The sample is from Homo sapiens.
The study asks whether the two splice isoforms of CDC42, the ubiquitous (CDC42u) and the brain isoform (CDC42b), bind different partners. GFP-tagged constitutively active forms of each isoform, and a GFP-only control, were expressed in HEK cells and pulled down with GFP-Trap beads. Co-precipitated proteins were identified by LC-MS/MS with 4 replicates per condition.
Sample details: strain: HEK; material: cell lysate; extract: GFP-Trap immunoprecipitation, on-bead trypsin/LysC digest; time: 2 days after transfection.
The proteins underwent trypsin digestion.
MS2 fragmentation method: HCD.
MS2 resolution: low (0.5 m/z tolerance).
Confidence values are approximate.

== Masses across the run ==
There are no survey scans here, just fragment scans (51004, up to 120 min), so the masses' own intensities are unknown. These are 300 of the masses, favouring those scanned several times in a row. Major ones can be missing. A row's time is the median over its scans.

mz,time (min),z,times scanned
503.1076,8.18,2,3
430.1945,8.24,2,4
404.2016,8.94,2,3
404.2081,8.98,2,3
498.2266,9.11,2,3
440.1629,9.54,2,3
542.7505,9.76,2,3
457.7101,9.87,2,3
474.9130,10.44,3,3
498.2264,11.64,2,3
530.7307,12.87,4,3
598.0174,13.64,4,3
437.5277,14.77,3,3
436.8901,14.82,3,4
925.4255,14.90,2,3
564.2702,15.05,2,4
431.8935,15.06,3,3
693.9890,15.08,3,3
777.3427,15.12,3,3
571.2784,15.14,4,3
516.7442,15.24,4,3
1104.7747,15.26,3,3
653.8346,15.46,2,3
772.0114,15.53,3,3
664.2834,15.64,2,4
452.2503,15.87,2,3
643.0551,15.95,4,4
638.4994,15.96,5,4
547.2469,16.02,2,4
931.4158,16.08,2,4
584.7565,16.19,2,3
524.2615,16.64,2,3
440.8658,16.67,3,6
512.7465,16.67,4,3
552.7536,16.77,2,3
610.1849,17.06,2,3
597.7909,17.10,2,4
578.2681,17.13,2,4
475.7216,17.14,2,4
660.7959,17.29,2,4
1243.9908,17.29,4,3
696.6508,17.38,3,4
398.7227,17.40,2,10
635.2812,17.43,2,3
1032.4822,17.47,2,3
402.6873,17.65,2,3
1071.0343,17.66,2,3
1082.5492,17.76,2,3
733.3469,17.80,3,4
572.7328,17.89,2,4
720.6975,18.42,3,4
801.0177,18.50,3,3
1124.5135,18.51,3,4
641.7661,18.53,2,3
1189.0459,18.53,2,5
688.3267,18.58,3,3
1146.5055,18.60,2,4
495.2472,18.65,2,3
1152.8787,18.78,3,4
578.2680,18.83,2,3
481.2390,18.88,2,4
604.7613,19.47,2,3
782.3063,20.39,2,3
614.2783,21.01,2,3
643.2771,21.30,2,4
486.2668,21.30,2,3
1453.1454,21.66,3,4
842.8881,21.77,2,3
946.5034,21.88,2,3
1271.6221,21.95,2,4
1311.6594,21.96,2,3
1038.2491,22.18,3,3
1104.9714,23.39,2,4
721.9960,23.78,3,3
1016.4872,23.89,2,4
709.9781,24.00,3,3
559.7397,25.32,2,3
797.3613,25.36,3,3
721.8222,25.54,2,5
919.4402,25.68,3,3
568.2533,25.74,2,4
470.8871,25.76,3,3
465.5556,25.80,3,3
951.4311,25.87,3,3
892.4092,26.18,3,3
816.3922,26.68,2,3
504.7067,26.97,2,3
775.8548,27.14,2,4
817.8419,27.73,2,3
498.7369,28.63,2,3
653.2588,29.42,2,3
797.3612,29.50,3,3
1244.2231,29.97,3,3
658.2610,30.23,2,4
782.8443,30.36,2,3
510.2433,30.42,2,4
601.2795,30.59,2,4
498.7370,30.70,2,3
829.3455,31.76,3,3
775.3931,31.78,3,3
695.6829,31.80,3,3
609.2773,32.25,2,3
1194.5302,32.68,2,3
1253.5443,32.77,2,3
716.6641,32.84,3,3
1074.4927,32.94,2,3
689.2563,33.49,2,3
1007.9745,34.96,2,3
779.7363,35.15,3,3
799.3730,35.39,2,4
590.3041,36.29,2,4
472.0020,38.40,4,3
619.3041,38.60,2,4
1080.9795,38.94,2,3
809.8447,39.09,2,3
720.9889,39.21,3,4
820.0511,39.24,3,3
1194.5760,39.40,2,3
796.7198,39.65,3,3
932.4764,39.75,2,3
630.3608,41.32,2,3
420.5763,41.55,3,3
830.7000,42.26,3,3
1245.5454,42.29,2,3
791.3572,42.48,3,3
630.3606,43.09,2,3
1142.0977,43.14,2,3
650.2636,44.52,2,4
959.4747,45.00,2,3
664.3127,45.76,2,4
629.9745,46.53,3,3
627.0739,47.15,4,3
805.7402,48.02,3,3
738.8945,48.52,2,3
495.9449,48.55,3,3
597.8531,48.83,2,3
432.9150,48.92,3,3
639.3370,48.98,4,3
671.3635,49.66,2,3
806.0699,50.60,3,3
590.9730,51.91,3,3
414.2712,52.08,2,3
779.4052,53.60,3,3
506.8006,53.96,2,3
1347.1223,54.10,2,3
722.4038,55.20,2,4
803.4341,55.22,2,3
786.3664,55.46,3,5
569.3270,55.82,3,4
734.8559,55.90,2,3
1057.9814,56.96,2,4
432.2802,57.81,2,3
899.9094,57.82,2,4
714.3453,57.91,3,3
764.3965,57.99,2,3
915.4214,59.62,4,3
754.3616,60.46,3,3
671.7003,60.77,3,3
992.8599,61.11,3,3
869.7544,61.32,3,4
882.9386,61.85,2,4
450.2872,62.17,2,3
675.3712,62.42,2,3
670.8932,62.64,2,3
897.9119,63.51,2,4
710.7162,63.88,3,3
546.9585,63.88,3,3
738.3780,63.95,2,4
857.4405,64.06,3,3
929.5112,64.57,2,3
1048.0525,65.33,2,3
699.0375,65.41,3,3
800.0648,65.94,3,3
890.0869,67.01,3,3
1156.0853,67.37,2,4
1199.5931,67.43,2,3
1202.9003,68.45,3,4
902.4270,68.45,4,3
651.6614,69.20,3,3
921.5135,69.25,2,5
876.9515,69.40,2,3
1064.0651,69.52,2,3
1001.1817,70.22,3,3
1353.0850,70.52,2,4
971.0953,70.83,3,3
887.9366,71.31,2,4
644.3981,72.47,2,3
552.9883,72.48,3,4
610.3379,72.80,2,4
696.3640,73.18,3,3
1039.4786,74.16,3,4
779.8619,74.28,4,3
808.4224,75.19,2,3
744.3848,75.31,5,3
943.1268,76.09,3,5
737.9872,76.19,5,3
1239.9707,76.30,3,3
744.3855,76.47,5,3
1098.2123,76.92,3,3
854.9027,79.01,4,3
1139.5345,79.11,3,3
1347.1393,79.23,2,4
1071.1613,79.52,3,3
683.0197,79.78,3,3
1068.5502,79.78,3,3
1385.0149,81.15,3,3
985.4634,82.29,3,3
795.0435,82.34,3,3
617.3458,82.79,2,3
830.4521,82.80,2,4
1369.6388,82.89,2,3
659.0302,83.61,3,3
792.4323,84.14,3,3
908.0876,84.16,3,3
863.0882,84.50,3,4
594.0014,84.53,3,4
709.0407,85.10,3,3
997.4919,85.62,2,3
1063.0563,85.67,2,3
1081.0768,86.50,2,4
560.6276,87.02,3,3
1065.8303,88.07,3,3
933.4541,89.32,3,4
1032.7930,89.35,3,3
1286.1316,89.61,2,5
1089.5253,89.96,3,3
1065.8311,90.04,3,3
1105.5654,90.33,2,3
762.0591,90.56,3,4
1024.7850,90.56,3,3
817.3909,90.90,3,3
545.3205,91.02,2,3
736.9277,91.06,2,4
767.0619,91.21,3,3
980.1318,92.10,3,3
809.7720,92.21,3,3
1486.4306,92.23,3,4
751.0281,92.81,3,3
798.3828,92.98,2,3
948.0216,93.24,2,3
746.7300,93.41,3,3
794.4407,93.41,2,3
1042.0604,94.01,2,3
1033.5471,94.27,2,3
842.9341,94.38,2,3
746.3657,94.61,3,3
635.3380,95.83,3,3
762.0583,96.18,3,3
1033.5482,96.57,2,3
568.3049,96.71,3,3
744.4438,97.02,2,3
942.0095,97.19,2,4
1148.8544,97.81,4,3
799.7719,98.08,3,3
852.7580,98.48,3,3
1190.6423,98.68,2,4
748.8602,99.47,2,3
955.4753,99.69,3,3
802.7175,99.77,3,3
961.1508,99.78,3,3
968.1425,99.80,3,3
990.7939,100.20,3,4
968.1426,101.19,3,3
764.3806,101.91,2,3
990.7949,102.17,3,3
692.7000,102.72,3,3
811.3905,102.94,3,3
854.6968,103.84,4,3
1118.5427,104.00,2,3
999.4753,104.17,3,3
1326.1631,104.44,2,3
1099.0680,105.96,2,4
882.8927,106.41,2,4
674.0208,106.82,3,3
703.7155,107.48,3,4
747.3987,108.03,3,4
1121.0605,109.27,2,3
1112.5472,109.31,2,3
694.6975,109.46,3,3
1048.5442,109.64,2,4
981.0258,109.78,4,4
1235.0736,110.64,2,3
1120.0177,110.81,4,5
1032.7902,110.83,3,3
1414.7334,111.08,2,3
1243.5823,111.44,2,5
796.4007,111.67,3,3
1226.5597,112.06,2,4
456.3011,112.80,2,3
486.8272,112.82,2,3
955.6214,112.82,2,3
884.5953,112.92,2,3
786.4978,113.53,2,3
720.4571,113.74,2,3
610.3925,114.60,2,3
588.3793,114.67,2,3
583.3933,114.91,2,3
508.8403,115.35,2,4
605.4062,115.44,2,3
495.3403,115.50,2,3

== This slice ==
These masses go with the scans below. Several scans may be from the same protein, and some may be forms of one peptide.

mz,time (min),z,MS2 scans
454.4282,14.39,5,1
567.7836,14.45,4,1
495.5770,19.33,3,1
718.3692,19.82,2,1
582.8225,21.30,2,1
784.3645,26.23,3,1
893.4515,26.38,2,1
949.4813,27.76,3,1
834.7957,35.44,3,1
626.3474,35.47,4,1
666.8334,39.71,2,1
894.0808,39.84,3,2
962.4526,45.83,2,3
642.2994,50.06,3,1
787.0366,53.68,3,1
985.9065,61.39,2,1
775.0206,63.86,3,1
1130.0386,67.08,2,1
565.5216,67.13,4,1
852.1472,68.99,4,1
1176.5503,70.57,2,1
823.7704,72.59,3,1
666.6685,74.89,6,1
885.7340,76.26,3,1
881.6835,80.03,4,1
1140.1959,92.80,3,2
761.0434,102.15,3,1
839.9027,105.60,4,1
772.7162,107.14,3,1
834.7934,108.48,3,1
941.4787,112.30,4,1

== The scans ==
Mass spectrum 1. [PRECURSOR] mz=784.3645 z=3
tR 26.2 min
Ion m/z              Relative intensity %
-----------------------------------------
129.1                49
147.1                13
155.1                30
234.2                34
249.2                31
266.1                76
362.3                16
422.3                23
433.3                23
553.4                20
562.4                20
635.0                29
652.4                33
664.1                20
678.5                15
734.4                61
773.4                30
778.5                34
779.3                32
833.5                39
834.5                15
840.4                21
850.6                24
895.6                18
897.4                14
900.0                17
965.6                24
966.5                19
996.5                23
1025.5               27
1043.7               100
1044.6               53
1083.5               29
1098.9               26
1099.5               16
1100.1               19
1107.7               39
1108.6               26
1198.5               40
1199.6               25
Proposed peptide: HQGVMVGMGQKDSYVGDEAQSK (high, 99%)
Peak assignments: y1-H2O 129.1 | y1 147.1 | y2 234.2 | b2-NH3 249.2 | b2 266.1 | y3 362.3 | b4 422.3 | y4 433.3 | b5 553.4 | y5 562.4 | b12++ 635.0 | b6 652.4 | y12++ or b19+++ 664.1 | b13++ 678.5 | y7 734.4 | parent-H2O+++ 778.5 | y8 833.5 | y8 iso1 834.5 | b8 840.4 | y16++ 850.6 | b17++ 895.6 | b9 897.4 | y17++ 900.0 | y18++ 965.6 | y9 996.5 | b10 1025.5 | y20++ 1043.7 | y10 1083.5 | y21++ 1107.7 | y11 1198.5 | y11 iso1 1199.6

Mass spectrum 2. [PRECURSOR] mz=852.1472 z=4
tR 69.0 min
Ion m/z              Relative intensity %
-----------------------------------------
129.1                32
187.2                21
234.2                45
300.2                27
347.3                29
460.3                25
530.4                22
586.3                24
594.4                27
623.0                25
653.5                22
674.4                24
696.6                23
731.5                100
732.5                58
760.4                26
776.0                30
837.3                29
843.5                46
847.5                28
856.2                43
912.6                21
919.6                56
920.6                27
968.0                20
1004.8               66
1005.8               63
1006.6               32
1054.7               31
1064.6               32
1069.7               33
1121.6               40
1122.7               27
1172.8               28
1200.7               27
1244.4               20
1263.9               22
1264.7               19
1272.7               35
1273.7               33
Proposed peptide: KEAES[+79.9663]CDCLQGFQLTHSLGGGTGSGMGTLLISK (low, 40%) or KEAES[+79.9663]CDCLQGFQLTHSLGGGTGSGMGTLLLSK (low, 40%) or another sequence or form (very low, 20%)
Leucine and isoleucine cannot be told apart here.
Peak assignments (first sequence): y1-H2O 129.1 | y2 234.2 | y3 347.3 | y4 or y9++ 460.3 | b9++ 530.4 | b10++ 594.4 | b11++ 623.0 | b17+++ 653.5 | y6 674.4 | b12++ or b20-H3PO4+++ 696.6 | y7 731.5 | y7 iso1 732.5 | b13++ 760.4 | y18++ 837.3 | b28-H3PO4+++ 912.6 | y9 919.6 | y9 iso1 920.6 | y10 1006.6 | b32-H3PO4+++ 1054.7 | b19++ 1064.6 | b21++ 1121.6 | b23++ 1200.7 | b11 or b24++ 1244.4 | b25-H2O++ 1263.9 | b25++ 1272.7

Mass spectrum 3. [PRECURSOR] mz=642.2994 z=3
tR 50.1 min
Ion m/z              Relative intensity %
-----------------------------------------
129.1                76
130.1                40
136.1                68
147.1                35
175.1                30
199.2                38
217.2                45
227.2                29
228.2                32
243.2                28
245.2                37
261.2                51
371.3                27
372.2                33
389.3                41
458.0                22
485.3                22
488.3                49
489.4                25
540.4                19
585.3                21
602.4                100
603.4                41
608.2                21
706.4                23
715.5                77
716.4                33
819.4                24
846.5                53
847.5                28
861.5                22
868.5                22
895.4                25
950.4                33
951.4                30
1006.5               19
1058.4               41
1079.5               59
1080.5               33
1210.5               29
Proposed peptide: MSMKEVDEQ[+0.9840]MLNVQNK (fairly high, 90%)
Peak assignments: y1-H2O 129.1 | y1 147.1 | y2-H2O 243.2 | y2 261.2 | y3-H2O 371.3 | y3-NH3 372.2 | y3 389.3 | y4 488.3 | b9++ 540.4 | y5-NH3 585.3 | y5 602.4 | y5 iso1 603.4 | b6 706.4 | y6 715.5 | y6 iso1 716.4 | y7 846.5 | y7 iso1 847.5 | b8 950.4 | b9 1079.5 | b9 iso1 1080.5 | b10 1210.5

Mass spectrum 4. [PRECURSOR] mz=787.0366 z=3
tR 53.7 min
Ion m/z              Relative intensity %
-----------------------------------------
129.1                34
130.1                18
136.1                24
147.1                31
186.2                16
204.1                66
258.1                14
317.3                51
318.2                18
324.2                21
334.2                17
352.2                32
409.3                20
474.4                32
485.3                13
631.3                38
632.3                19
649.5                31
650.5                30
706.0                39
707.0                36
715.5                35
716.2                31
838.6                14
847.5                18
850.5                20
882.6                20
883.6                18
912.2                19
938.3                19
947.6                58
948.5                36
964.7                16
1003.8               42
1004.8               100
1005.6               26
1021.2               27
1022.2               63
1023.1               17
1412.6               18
Proposed peptide: [+42.0106]-ATHGQTCARPMCIPPSYADLGK (fairly high, 90%)
Peak assignments: y1-H2O 129.1 | imm Y 136.1 | y1 147.1 | y2-H2O 186.2 | y2 204.1 | y3 317.3 | a3 324.2 | b3-H2O 334.2 | b3 352.2 | b4 409.3 | y9++ 474.4 | y5-H2O 485.3 | y20+++ 716.2 | b16-H2O++ 838.6 | b16++ 847.5 | y8 850.5 | y17++ 912.2 | y9 947.6 | y9 iso1 948.5 | b18++ 964.7 | y19++ 1004.8 | b19++ 1022.2 | b13 1412.6

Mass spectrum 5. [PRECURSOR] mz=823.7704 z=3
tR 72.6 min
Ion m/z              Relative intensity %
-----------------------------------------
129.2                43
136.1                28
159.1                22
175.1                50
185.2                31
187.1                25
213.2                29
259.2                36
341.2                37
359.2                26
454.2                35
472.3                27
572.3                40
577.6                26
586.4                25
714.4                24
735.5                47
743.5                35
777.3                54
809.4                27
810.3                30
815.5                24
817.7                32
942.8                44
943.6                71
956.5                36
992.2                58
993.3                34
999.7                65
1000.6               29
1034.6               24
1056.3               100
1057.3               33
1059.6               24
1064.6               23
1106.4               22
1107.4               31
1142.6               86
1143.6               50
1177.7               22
Proposed peptide: SGLTLLGPLPHAAVPCSGPEPTAQR (fairly high, 90%)
Peak assignments: y1 175.1 | b4-H2O 341.2 | b4 359.2 | b5-H2O 454.2 | b5 472.3 | y5 572.3 | y16++ 809.4 | y19++ or y9 942.8 | y20++ 999.7 | y21++ 1056.3 | y22++ 1106.4 | y11 1142.6 | y11 iso1 1143.6

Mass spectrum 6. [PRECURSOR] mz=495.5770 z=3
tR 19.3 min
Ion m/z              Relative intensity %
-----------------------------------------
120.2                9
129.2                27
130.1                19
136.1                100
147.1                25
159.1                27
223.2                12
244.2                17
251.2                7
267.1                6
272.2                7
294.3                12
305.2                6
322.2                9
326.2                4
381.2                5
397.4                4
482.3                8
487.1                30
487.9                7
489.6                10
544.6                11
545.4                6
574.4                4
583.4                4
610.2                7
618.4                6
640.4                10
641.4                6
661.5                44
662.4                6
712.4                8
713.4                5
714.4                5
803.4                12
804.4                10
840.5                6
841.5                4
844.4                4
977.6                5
Proposed peptide: YSEQHKEAAFFK (high, 99%)
Peak assignments: imm F 120.2 | y1-H2O 129.2 | imm Y 136.1 | y1 147.1 | a2 223.2 | b2 251.2 | y2 294.3 | b8++ 487.1 | y9-H2O++ 544.6 | y5 583.4 | y11++ 661.5 | y6 712.4 | y7 840.5 | y8 977.6

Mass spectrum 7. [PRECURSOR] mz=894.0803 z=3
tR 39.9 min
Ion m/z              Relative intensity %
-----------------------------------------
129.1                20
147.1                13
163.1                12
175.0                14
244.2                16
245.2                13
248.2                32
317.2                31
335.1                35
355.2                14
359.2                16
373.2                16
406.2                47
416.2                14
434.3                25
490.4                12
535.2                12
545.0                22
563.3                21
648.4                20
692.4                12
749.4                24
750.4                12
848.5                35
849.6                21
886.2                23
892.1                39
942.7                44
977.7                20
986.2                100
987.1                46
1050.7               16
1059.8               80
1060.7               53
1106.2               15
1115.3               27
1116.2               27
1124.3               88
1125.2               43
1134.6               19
Proposed peptide: SCSGVEFSTSGSSNTDTGKVTGTLETK (fairly high, 90%)
Peak assignments: y1-H2O 129.1 | y1 147.1 | a2 163.1 | y2 248.2 | b4-H2O 317.2 | b4 335.1 | y3-H2O 359.2 | b5-H2O 416.2 | b5 434.3 | y4 490.4 | b6 563.3 | y6 648.4 | b7-H2O 692.4 | y7 749.4 | y7 iso1 750.4 | y8 848.5 | y8 iso1 849.6 | y18++ 892.1 | y19++ 942.7 | y20++ 986.2 | y21-H2O++ 1050.7 | y21++ 1059.8 | y22++ 1124.3 | y11 1134.6

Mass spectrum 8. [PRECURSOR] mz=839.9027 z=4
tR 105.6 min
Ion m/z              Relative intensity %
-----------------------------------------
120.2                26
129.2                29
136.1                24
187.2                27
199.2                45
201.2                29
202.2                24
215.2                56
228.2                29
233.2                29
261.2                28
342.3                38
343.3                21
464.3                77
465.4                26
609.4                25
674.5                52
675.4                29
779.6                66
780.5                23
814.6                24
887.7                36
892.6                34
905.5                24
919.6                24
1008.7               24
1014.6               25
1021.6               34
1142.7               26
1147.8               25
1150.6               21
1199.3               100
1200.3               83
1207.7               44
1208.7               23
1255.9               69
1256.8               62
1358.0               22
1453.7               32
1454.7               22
Proposed peptide: VDLNSNGFICDYELHELFKEANMPLPGYK (fairly high, 90%)
Peak assignments: imm F 120.2 | y1-H2O 129.2 | imm Y 136.1 | a2 187.2 | b2 215.2 | y4 464.3 | y4 iso1 465.4 | y6 674.5 | y6 iso1 675.4 | y15++ 887.7 | y23+++ 905.5 | y8 919.6 | y17++ 1008.7 | y19++ 1147.8 | a11 1150.6 | y20++ 1199.3 | y21++ 1255.9 | y23++ 1358.0 | b13-NH3 1453.7 | b13-NH3 iso1 1454.7

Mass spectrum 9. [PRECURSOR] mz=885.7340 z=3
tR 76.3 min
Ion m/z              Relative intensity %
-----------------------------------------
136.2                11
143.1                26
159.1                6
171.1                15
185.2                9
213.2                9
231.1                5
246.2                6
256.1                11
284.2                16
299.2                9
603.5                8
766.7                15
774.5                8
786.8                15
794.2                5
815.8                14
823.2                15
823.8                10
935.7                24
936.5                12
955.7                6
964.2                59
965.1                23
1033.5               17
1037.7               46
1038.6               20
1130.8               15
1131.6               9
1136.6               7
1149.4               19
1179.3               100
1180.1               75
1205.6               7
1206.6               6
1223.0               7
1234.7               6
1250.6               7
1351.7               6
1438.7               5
Proposed peptide: GIQPWFGPGEETNMGSWCYSRPR (fairly high, 90%)
Peak assignments: imm Y 136.2 | a2 143.1 | imm W 159.1 | b2 171.1 | b3 299.2 | y20+++ 786.8 | y13++ 794.2 | y21-H2O+++ 823.2 | y16++ 935.7 | y17++ 964.2 | y18++ 1037.7 | y19++ 1130.8 | y20++ 1179.3

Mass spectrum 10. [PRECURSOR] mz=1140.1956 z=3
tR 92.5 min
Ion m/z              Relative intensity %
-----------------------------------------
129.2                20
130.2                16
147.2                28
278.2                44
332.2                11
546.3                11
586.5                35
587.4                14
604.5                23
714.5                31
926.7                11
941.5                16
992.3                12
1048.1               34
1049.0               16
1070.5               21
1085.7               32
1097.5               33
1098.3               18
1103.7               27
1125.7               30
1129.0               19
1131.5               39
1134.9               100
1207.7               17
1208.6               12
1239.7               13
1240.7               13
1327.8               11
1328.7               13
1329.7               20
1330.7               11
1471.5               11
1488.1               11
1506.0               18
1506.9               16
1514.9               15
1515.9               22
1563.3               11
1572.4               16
Proposed peptide: FRCPEALFQPS[-18.0106]FLGM[+15.9949]ESCGIHETTFNSIMK (very low, 10%) or FRCPE[-18.0106]ALFQPSFLGM[+15.9949]ESCGIHETTFNSIMK (very low, 10%) or FRCPEALFQPSFLGM[+15.9949]E[-18.0106]SCGIHETTFNSIMK (very low, 10%) or another sequence or form (medium, 70%)
Same sequence; the site is what is uncertain.
Peak assignments (first sequence): y1-H2O 129.2 | y1 147.2 | y2 278.2 | b10-H2O++ 586.5 | y10++ 604.5 | b16++ 926.7 | y8 941.5 | b28+++ 1048.1 | y9 1070.5 | b20-H2O++ 1097.5 | y10 1207.7 | y10 iso1 1208.6 | b22++ 1239.7 | b26++ 1471.5 | b27++ 1514.9

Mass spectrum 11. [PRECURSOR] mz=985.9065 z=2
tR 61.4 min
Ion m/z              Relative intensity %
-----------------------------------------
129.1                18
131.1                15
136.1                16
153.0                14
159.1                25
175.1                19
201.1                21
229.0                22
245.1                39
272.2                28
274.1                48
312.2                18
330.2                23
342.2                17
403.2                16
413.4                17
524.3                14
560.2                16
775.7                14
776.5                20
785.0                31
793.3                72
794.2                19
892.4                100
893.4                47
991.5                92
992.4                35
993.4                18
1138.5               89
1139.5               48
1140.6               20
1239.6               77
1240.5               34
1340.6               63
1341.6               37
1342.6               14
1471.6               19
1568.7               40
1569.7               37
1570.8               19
Proposed peptide: SADEPM[+15.9949]T[-18.0106]TFVVCNECGNR (very low, 20%) or SADEPM[+15.9949]TT[-18.0106]FVVCNECGNR (very low, 20%) or another sequence or form (low, 60%)
Same sequence; the site is what is uncertain.
Peak assignments (first sequence): a2 131.1 | b2 159.1 | y1 175.1 | y2-NH3 272.2 | b3 274.1 | b4 403.2 | y5-H2O 560.2 | y14++ 785.0 | y9 993.4 | y13 1471.6 | y14 1568.7 | y14 iso1 1569.7

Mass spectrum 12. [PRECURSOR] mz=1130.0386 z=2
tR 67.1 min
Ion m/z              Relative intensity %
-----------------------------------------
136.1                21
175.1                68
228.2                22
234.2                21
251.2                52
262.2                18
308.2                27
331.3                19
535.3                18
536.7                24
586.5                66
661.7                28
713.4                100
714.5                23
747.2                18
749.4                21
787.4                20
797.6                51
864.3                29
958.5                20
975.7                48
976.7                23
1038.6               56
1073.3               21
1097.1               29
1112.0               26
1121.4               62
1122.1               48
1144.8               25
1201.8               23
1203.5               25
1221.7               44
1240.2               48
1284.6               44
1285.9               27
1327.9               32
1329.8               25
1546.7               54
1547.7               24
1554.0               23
Proposed peptide: REHINLGCDMDFDIAGPSIR (fairly high, 90%)
Peak assignments: y1 175.1 | y7 713.4 | y7 iso1 714.5 | y9-NH3 958.5 | y9 975.7 | y9 iso1 976.7 | b9 1038.6 | parent-H2O++ 1121.4 | y11 1221.7 | b11 1284.6 | b13 1546.7 | b13 iso1 1547.7

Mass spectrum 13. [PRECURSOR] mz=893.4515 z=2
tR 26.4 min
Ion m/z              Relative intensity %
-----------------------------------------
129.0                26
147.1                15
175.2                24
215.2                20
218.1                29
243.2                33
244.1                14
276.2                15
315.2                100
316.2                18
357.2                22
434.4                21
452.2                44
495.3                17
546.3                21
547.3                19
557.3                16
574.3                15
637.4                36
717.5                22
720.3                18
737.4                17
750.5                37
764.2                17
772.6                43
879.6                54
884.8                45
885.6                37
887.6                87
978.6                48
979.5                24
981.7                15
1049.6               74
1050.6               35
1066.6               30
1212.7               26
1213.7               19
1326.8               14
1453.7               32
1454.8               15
Proposed peptide: LENCNYAVELGKHPAK (fairly high, 90%)
Peak assignments: y1-H2O 129.0 | y1 147.1 | a2 215.2 | y2 218.1 | b2 243.2 | y3 315.2 | b3 357.2 | y4 452.2 | a5 546.3 | b5-NH3 557.3 | b5 574.3 | y6 637.4 | b6-NH3 720.3 | b6 737.4 | y7 750.5 | y14++ 772.6 | y8 879.6 | parent-H2O++ 884.8 | y9 978.6 | y9 iso1 979.5 | y10 1049.6 | y10 iso1 1050.6 | y11 1212.7 | y11 iso1 1213.7 | y12 1326.8 | b13-H2O 1453.7 | b13-H2O iso1 1454.8

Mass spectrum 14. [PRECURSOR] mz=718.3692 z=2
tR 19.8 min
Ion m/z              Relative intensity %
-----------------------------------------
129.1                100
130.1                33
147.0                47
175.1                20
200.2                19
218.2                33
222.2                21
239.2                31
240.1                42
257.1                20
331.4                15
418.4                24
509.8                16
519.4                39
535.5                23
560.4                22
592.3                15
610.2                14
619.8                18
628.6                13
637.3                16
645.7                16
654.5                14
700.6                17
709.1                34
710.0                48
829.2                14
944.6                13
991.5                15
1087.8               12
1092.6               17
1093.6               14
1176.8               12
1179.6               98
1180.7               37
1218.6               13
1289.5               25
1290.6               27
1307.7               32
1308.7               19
Proposed peptide: KQSTDEEVTSLAK (high, 99%)
Peak assignments: y1-H2O 129.1 | y1 147.0 | y2-H2O 200.2 | y2 218.2 | b2-H2O 239.2 | b2-NH3 240.1 | b2 257.1 | y3 331.4 | y4 418.4 | b9++ 509.8 | y5 519.4 | b5 560.4 | b11++ 610.2 | y12++ 654.5 | parent-H2O++ 709.1 | y9 991.5 | y10 1092.6 | y10 iso1 1093.6 | y11 1179.6 | y11 iso1 1180.7 | b11 1218.6 | b12 1289.5 | y12-NH3 1290.6 | y12 1307.7 | y12 iso1 1308.7

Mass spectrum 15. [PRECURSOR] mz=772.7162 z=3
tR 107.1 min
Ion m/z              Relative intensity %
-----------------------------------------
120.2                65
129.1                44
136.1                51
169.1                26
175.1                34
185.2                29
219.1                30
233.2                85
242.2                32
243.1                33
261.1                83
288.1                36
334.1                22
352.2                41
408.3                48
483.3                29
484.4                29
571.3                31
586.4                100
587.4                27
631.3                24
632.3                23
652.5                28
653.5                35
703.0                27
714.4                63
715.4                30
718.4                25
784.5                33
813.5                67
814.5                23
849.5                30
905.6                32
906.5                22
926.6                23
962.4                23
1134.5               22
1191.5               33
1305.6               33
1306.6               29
Proposed peptide: LFFVIEYVNGGDLMFHMQR (high, 99%)
Peak assignments: imm F 120.2 | imm Y 136.1 | y1 175.1 | a2 233.2 | b2-H2O 243.1 | b2 261.1 | b3 408.3 | y4 571.3 | y16-H2O+++ or y16-NH3+++ 631.3 | y11++ 653.5 | y12++ 703.0 | y5 718.4 | y13++ 784.5 | y6 849.5 | y15++ 905.6 | y7 962.4 | y9 1134.5 | y10 1191.5 | y11 1305.6 | y11 iso1 1306.6

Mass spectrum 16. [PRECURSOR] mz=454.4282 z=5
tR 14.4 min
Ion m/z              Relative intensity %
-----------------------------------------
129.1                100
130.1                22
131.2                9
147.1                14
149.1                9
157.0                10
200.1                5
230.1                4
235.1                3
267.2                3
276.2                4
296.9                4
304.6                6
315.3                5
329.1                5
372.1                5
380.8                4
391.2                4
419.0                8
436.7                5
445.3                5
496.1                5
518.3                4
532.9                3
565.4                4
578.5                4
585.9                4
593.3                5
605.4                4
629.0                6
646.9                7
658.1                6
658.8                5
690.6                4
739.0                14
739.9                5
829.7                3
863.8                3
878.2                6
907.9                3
Proposed peptide: AKPSAAEHPSHGEGPARSEGPAK (high, 99%)
Peak assignments: y1-H2O 129.1 | y1 147.1 | b3++ 149.1 | y3 315.3 | y4 372.1 | b9++ 445.3 | y12++ 578.5 | b12++ 585.9 | y13++ 646.9 | y15++ 739.0

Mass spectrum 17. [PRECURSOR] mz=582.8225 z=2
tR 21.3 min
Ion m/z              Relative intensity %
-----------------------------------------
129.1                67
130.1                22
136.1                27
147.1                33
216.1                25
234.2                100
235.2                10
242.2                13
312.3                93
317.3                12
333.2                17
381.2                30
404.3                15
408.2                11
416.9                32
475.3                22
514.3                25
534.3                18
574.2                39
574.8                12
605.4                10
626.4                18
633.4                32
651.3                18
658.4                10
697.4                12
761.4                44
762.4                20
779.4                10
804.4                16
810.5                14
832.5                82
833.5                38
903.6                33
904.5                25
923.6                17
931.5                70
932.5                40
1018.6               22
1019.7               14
Proposed peptide: RETFVQAVSK (high, 99%)
Peak assignments: a1 129.1 | y1 147.1 | y2-H2O 216.1 | y2 234.2 | b5++ 317.3 | y3 333.2 | y4 404.3 | b7++ 416.9 | y5-H2O 514.3 | b4 534.3 | parent-H2O++ 574.2 | parent-NH3++ 574.8 | a5 605.4 | b5 633.4 | b6 761.4 | b6 iso1 762.4 | b7 832.5 | b7 iso1 833.5 | b8 931.5 | b8 iso1 932.5 | b9 1018.6 | b9 iso1 1019.7

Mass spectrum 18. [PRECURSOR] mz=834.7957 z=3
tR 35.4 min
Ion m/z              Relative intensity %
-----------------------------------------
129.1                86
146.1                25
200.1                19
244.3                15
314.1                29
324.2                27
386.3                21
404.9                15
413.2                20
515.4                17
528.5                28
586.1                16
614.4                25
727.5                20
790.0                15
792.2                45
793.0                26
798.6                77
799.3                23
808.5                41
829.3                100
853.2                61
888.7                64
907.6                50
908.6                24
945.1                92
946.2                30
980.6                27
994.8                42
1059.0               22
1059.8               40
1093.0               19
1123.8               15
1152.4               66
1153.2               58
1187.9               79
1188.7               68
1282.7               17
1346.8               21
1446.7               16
Proposed peptide: KAGEEVIAGPERENDVPLVVRPK (high, 99%)
Peak assignments: y1-H2O or b3++ 129.1 | b2 200.1 | y2 244.3 | b4 386.3 | y7++ 404.9 | b5 515.4 | b6 614.4 | b7 727.5 | y22+++ 792.2 | b15++ or b8 798.6 | y7 808.5 | y15++ 853.2 | y16++ 888.7 | y8 907.6 | y8 iso1 908.6 | y17++ 945.1 | y18++ 994.8 | y19++ 1059.0 | y20++ 1123.8 | y21++ 1152.4 | y22++ 1187.9

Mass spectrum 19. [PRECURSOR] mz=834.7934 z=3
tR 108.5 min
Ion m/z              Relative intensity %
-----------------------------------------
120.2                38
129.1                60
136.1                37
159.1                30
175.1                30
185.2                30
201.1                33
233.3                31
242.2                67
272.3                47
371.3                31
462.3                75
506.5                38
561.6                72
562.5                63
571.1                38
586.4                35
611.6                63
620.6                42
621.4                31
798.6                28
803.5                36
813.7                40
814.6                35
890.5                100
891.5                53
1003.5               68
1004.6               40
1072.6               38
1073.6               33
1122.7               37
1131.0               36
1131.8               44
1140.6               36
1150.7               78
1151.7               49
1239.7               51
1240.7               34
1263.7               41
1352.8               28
Proposed peptide: LQELADRNVTVLFLSEIVWEK (high, 99%)
Peak assignments: imm F 120.2 | y1-H2O 129.1 | imm W 159.1 | b2 242.2 | b3 371.3 | y3 462.3 | b10++ 571.1 | b11++ 620.6 | y6 803.5 | y7 890.5 | y7 iso1 891.5 | y8 1003.5 | y8 iso1 1004.6 | y19++ 1131.0 | b10 1140.6 | y9 1150.7 | y9 iso1 1151.7 | b11 1239.7 | b11 iso1 1240.7 | y10 1263.7 | b12 1352.8

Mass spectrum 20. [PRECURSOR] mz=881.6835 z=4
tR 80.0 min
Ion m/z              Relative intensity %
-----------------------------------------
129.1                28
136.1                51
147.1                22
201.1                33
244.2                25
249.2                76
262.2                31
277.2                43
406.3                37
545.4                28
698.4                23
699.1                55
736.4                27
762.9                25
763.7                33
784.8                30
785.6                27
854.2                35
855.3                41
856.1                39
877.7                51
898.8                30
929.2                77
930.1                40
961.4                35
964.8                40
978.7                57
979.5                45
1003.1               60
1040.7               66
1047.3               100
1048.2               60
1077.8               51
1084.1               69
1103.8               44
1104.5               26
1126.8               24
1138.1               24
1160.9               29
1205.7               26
Proposed peptide: not identified

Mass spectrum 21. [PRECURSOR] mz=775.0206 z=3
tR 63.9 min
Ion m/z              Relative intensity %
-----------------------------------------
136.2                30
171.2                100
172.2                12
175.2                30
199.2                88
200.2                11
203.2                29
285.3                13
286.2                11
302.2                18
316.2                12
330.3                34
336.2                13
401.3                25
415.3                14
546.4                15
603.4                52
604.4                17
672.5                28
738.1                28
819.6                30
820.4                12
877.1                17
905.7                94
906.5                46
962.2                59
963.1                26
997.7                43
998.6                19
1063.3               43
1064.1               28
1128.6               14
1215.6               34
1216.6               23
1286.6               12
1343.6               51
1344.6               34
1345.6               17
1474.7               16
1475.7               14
Proposed peptide: VVMALGD[-18.0106]YM[+15.9949]GASCHACIGGTNVR (very low, 30%) or VVMALGDYM[+15.9949]GAS[-18.0106]CHACIGGTNVR (very low, 10%) or another sequence or form (low, 60%)
Same sequence; the site is what is uncertain.
Peak assignments (first sequence): imm Y 136.2 | a2 171.2 | y1 175.2 | b2 199.2 | a3 or y6++ 302.2 | b3 330.3 | b4 401.3 | y5 546.4 | y6 603.4 | y6 iso1 604.4 | y15-H2O++ 738.1 | y8 or y16-H2O++ 819.6 | y17++ 877.1 | y18++ 905.7 | y19++ 962.2 | y20++ 997.7 | y21++ 1063.3 | y15-H2O 1474.7 | y15-H2O iso1 1475.7

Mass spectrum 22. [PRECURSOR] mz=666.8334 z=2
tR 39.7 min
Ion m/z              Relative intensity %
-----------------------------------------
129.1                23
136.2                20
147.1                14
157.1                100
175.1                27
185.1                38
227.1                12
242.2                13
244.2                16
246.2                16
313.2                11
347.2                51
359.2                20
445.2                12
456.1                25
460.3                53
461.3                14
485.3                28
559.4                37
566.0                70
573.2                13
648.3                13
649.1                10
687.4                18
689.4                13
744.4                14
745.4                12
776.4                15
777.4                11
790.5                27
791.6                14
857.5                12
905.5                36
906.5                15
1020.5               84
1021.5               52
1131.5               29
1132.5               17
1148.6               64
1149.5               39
Proposed peptide: AIQDDCQVITAR (fairly high, 90%)
Peak assignments: a2 or y1-H2O 157.1 | y1 175.1 | b2 185.1 | y2 246.2 | b3 313.2 | y3 347.2 | y4 460.3 | y4 iso1 461.3 | y5 559.4 | y10-H2O++ 566.0 | y6 687.4 | y7 790.5 | y7 iso1 791.6 | y8 905.5 | y8 iso1 906.5 | y9 1020.5 | y9 iso1 1021.5 | y10-NH3 1131.5 | y10-NH3 iso1 1132.5 | y10 1148.6 | y10 iso1 1149.5

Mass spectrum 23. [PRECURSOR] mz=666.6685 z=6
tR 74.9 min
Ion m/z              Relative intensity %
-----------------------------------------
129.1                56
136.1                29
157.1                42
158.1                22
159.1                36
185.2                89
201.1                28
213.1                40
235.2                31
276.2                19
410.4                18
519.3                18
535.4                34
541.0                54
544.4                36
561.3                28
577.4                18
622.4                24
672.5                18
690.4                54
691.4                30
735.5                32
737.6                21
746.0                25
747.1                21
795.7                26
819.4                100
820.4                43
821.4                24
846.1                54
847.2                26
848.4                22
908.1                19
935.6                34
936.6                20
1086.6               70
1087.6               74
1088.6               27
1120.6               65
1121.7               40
Proposed peptide: FRDAAEELNASSRPQTWDEVTVEFKPGLFHGVGFR picked at isotope +2 (fairly high, 85%) or another sequence or form (very low, 15%)
Peak assignments: y1-H2O 157.1 | imm W 159.1 | a2 276.2 | b7++ or y7++ 410.4 | y5 535.4 | b5 561.3 | y6 672.5 | b6 690.4 | b6 iso1 691.4 | b19+++ 735.5 | y13++ 746.0 | y14++ 795.7 | b7 or y7 819.4 | y15++ 846.1 | y10 1086.6

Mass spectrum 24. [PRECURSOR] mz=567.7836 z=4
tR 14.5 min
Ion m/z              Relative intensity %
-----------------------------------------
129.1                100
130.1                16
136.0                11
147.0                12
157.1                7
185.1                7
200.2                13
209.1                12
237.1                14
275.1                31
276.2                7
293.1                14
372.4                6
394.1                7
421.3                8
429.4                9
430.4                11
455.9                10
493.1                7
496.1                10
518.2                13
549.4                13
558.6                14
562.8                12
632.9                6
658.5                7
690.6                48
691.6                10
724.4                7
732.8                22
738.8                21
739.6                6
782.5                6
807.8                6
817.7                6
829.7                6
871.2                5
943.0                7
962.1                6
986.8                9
The same neutral mass as scan 16, in a different charge state and at about the same time. Recurring here: scan 16's y1, y4 and y15++.
Proposed peptide: AKPSAAEHPSHGEGPARSEGPAK (fairly high, 90%)
Peak assignments: y1-H2O 129.1 | y1 147.0 | b2 200.2 | y4 372.4 | y15+++ 493.1 | y14++ or y21+++ 690.6 | y15++ 738.8 | y16++ 807.8 | y19++ 943.0 | y20++ 986.8

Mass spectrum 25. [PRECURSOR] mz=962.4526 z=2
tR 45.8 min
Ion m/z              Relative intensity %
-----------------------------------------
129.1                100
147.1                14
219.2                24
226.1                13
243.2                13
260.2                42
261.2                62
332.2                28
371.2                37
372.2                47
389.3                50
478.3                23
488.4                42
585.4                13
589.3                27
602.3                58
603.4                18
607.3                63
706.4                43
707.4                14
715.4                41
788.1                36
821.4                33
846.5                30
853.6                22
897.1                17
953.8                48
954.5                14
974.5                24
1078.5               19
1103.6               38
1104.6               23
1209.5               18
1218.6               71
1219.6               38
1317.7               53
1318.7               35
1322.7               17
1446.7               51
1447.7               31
Against scan 3, this peptide measures about 0.99 Da lighter. The peaks in common include scan 3's b6, y1, y2, y3, y4, y5, y6 and y7.
Proposed peptide: MSMKEVDEQMLNVQNK (high, 99%)
Peak assignments: y1-H2O 129.1 | y1 147.1 | b2 219.2 | y2-H2O 243.2 | y2 261.2 | b3-H2O 332.2 | y3-H2O 371.2 | y3-NH3 372.2 | y3 389.3 | b4 478.3 | y4 488.4 | y5-NH3 585.4 | b5-H2O 589.3 | y5 602.3 | y5 iso1 603.4 | b5 607.3 | b6 706.4 | b6 iso1 707.4 | y6 715.4 | y13++ 788.1 | b7 821.4 | y7 846.5 | y14++ 853.6 | y15++ 897.1 | parent-H2O++ 953.8 | y8 974.5 | b9 1078.5 | y9 1103.6 | y9 iso1 1104.6 | b10 1209.5 | y10 1218.6 | y10 iso1 1219.6 | y11 1317.7 | y11 iso1 1318.7 | b11 1322.7 | y12 1446.7 | y12 iso1 1447.7

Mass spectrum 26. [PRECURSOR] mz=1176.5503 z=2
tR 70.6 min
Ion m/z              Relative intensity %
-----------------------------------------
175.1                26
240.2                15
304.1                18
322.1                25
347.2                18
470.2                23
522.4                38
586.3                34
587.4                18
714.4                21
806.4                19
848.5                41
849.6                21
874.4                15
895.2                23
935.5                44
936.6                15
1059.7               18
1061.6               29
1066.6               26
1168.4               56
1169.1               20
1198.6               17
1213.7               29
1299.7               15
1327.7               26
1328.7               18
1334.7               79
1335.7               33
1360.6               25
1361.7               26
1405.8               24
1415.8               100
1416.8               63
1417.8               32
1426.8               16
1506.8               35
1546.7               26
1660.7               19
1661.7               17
Proposed peptide: YASIEKNGEFFMSPNDFVTR (high, 99%)
Peak assignments: y1 175.1 | b3-H2O 304.1 | b3 322.1 | y4 522.4 | b7 806.4 | y7 848.5 | y7 iso1 849.6 | y15++ 895.2 | y8 935.5 | y8 iso1 936.6 | y18++ 1059.7 | y9 1066.6 | y10 1213.7 | y11 1360.6 | y11 iso1 1361.7 | y13 1546.7 | y14 1660.7 | y14 iso1 1661.7

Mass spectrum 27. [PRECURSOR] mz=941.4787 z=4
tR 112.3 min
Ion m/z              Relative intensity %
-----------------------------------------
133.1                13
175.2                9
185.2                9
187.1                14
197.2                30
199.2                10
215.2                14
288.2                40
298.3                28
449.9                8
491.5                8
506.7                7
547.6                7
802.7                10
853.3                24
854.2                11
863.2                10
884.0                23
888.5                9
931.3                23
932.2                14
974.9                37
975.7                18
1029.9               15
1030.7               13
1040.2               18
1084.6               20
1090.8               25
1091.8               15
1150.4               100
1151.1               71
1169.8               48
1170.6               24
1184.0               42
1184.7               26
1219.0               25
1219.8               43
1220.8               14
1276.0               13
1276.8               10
Proposed peptide: LTTPTYGDLNHLVSATMSGVTTCLRFPGQLNADLR (fairly high, 90%)
Peak assignments: y1 175.2 | a2 187.1 | b2-H2O 197.2 | b2 215.2 | y2 288.2 | b3-H2O 298.3 | y14++ 802.7 | y15++ 853.3 | y17++ 931.3 | y18++ 974.9 | b20++ or y29+++ 1029.9 | y19++ 1040.2 | y20++ 1090.8 | y32+++ 1150.4 | y22++ 1169.8 | y33+++ 1184.0 | y23++ 1219.0 | y24++ 1276.0

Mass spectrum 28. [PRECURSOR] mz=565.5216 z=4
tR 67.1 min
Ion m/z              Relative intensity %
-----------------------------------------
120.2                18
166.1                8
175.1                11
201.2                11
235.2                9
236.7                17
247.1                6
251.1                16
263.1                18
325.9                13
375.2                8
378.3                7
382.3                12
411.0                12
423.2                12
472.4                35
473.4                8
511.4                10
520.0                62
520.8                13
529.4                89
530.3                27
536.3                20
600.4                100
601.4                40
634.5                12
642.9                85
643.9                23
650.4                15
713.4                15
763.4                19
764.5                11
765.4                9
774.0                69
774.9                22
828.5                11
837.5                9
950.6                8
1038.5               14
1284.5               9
Same neutral mass as scan 12, at another charge and at about the same time. Shared peaks include that scan's b9, b11, y1 and y7.
Proposed peptide: REHINLGCDMDFDIAGPSIR (fairly high, 90%)
Peak assignments: imm F 120.2 | y1 175.1 | y4++ 236.7 | b5++ 325.9 | y3 375.2 | b6++ 382.3 | b7++ 411.0 | b3 423.2 | y4 472.4 | y4 iso1 473.4 | b9++ 520.0 | y5 529.4 | y5 iso1 530.3 | b4 536.3 | y6 600.4 | y6 iso1 601.4 | b11++ 642.9 | b5 650.4 | y7 713.4 | b6 763.4 | b6 iso1 764.5 | b13++ 774.0 | y8 828.5 | b9 1038.5 | b11 1284.5

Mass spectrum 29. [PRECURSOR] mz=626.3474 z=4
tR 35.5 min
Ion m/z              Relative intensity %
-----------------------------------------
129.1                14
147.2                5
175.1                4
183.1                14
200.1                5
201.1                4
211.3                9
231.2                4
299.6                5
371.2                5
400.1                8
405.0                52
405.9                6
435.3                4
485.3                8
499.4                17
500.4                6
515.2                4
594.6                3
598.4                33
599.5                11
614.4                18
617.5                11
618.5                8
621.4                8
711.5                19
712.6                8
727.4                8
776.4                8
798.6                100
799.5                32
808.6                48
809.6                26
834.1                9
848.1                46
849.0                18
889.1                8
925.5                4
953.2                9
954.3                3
The same neutral mass as scan 18, in a different charge state and at about the same time. The peaks in common include that scan's b2, b5, b6, b7, y7 and y7++.
Proposed peptide: KAGEEVIAGPERENDVPLVVRPK (high, 99%)
Peak assignments: b3++ or y1-H2O 129.1 | y1 147.2 | b2-NH3 183.1 | b2 200.1 | b8++ 400.1 | y7++ 405.0 | y4 499.4 | y4 iso1 500.4 | b5 515.2 | y5 598.4 | y5 iso1 599.5 | b6 614.4 | y6 711.5 | y6 iso1 712.6 | b7 727.4 | b15++ or b8 798.6 | y7 808.6 | y7 iso1 809.6 | b16++ 848.1 | b18++ 953.2

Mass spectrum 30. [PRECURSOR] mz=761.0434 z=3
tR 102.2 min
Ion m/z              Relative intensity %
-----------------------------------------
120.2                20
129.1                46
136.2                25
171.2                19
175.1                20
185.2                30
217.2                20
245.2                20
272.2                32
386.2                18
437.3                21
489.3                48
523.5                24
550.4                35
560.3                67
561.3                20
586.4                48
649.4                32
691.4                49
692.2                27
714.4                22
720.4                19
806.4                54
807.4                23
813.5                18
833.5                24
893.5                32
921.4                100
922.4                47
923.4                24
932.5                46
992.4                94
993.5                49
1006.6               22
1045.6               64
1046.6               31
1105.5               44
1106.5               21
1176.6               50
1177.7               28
Proposed peptide: LGIPDSHIVLMLADDMACNPR (fairly high, 90%)
Peak assignments: b2 171.2 | y1 175.1 | y4++ 245.2 | y2 272.2 | y3 386.2 | y4 489.3 | b10++ 523.5 | y5 560.3 | y5 iso1 561.3 | y6 691.4 | y6 iso1 692.2 | b7 720.4 | y7 806.4 | y7 iso1 807.4 | b8 833.5 | y16++ 893.5 | y8 921.4 | y8 iso1 922.4 | b9 932.5 | y9 992.4 | y9 iso1 993.5 | b10 1045.6 | b10 iso1 1046.6 | y10 1105.5 | y10 iso1 1106.5 | b11 1176.6 | b11 iso1 1177.7

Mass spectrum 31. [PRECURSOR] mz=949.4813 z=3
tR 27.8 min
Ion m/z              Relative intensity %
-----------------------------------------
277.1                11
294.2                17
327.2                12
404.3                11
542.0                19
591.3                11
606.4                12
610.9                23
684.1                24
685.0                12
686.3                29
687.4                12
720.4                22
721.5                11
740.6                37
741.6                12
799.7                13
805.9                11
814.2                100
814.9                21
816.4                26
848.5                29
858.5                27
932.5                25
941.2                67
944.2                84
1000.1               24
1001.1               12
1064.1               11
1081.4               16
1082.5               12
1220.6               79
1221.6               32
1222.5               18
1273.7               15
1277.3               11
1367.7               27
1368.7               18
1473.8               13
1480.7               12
Proposed peptide: HRSPLEKPHNGLLFPQHGDYQYGR (fairly high, 90%)
Peak assignments: b2-NH3 277.1 | b2 294.2 | b9++ 542.0 | b5 591.3 | y10++ 610.9 | b12++ 684.1 | y5 686.3 | y5 iso1 687.4 | b6 720.4 | b6 iso1 721.5 | b13++ 740.6 | b14++ 814.2 | b7 848.5 | y7 858.5 | y17++ 1000.1 | y18++ 1064.1 | b19++ 1081.4 | y10 1220.6 | y10 iso1 1221.6 | y22++ 1277.3 | y11 1367.7 | y11 iso1 1368.7 | y12 1480.7

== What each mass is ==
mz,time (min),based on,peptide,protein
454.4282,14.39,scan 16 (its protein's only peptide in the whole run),AKPSAAEHPSHGEGPARSEGPAK,TATDN2 (rests on one peptide)
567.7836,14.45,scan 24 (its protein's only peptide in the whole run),AKPSAAEHPSHGEGPARSEGPAK,TATDN2 (rests on one peptide)
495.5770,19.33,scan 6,YSEQHKEAAFFK,ARMH3
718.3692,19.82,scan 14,KQSTDEEVTSLAK,TCEA1
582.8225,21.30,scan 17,RETFVQAVSK,NCAPG2
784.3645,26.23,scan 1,HQGVMVGMGQKDSYVGDEAQSK,ACTB (or a close relative)
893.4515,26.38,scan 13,LENCNYAVELGKHPAK,PLS3
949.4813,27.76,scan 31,HRSPLEKPHNGLLFPQHGDYQYGR,SLC35E1
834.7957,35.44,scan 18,KAGEEVIAGPERENDVPLVVRPK,GPRASP2
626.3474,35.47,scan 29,KAGEEVIAGPERENDVPLVVRPK,GPRASP2
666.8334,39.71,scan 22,AIQDDCQVITAR,VPS51
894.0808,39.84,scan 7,SCSGVEFSTSGSSNTDTGKVTGTLETK,VDAC2
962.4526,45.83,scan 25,MSMKEVDEQMLNVQNK,TUBB (or a close relative)
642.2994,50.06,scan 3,MSMKEVDEQ[+0.9840]MLNVQNK,TUBB (or a close relative)
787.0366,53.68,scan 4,[+42.0106]-ATHGQTCARPMCIPPSYADLGK,VDAC2
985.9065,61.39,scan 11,SADEPM[+15.9949]T[-18.0106]TFVVCNECGNR (only a guess),"TCEA1, if the peptide is right"
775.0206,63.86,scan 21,VVMALGD[-18.0106]YM[+15.9949]GASCHACIGGTNVR (only a guess),"EIF4A1, if the peptide is right"
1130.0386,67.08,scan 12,REHINLGCDMDFDIAGPSIR,VDAC1
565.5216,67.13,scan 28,REHINLGCDMDFDIAGPSIR,VDAC1
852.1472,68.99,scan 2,KEAES[+79.9663]CDCLQGFQLTHSLGGGTGSGMGTLLISK (only a guess),"TUBB (or a close relative), if the peptide is right"
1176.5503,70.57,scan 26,YASIEKNGEFFMSPNDFVTR,SLC25A13
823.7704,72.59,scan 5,SGLTLLGPLPHAAVPCSGPEPTAQR,ESPNL
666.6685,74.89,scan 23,FRDAAEELNASSRPQTWDEVTVEFKPGLFHGVGFR picked at isotope +2,GPRASP2
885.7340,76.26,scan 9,GIQPWFGPGEETNMGSWCYSRPR,GPRASP2
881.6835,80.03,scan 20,unlabelled,-
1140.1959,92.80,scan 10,FRCPEALFQPS[-18.0106]FLGM[+15.9949]ESCGIHETTFNSIMK (only a guess),"ACTB (or a close relative), if the peptide is right"
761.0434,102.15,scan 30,LGIPDSHIVLMLADDMACNPR,PIGK
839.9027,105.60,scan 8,VDLNSNGFICDYELHELFKEANMPLPGYK,PLS3
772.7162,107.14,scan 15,LFFVIEYVNGGDLMFHMQR,PRKCI
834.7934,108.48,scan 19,LQELADRNVTVLFLSEIVWEK,ORC5
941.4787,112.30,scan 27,LTTPTYGDLNHLVSATMSGVTTCLRFPGQLNADLR,TUBB (or a close relative)

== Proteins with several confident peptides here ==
- Scans 3, 25 and 27: 2 peptides of Tubulin beta chain (TUBB, P07437). These scans cover residues 217-251 and 321-336 of its 444 residues. Each could also come from a close relative. Scan 2 may belong here too.
- Scans 4 and 7: 2 peptides of Non-selective voltage-gated ion channel VDAC2 (VDAC2, P45880). These scans cover residues 2-23 and 46-72 of its 294 residues.
- Scans 8 and 13: 2 peptides of Plastin-3 (PLS3, P13797). These scans cover residues 24-52 and 460-475 of its 630 residues.
- Scans 9, 18, 23 and 29: 3 peptides of G-protein coupled receptor-associated sorting protein 2 (GPRASP2, Q96D09). These scans cover residues 17-39, 191-213 and 475-509 of its 838 residues.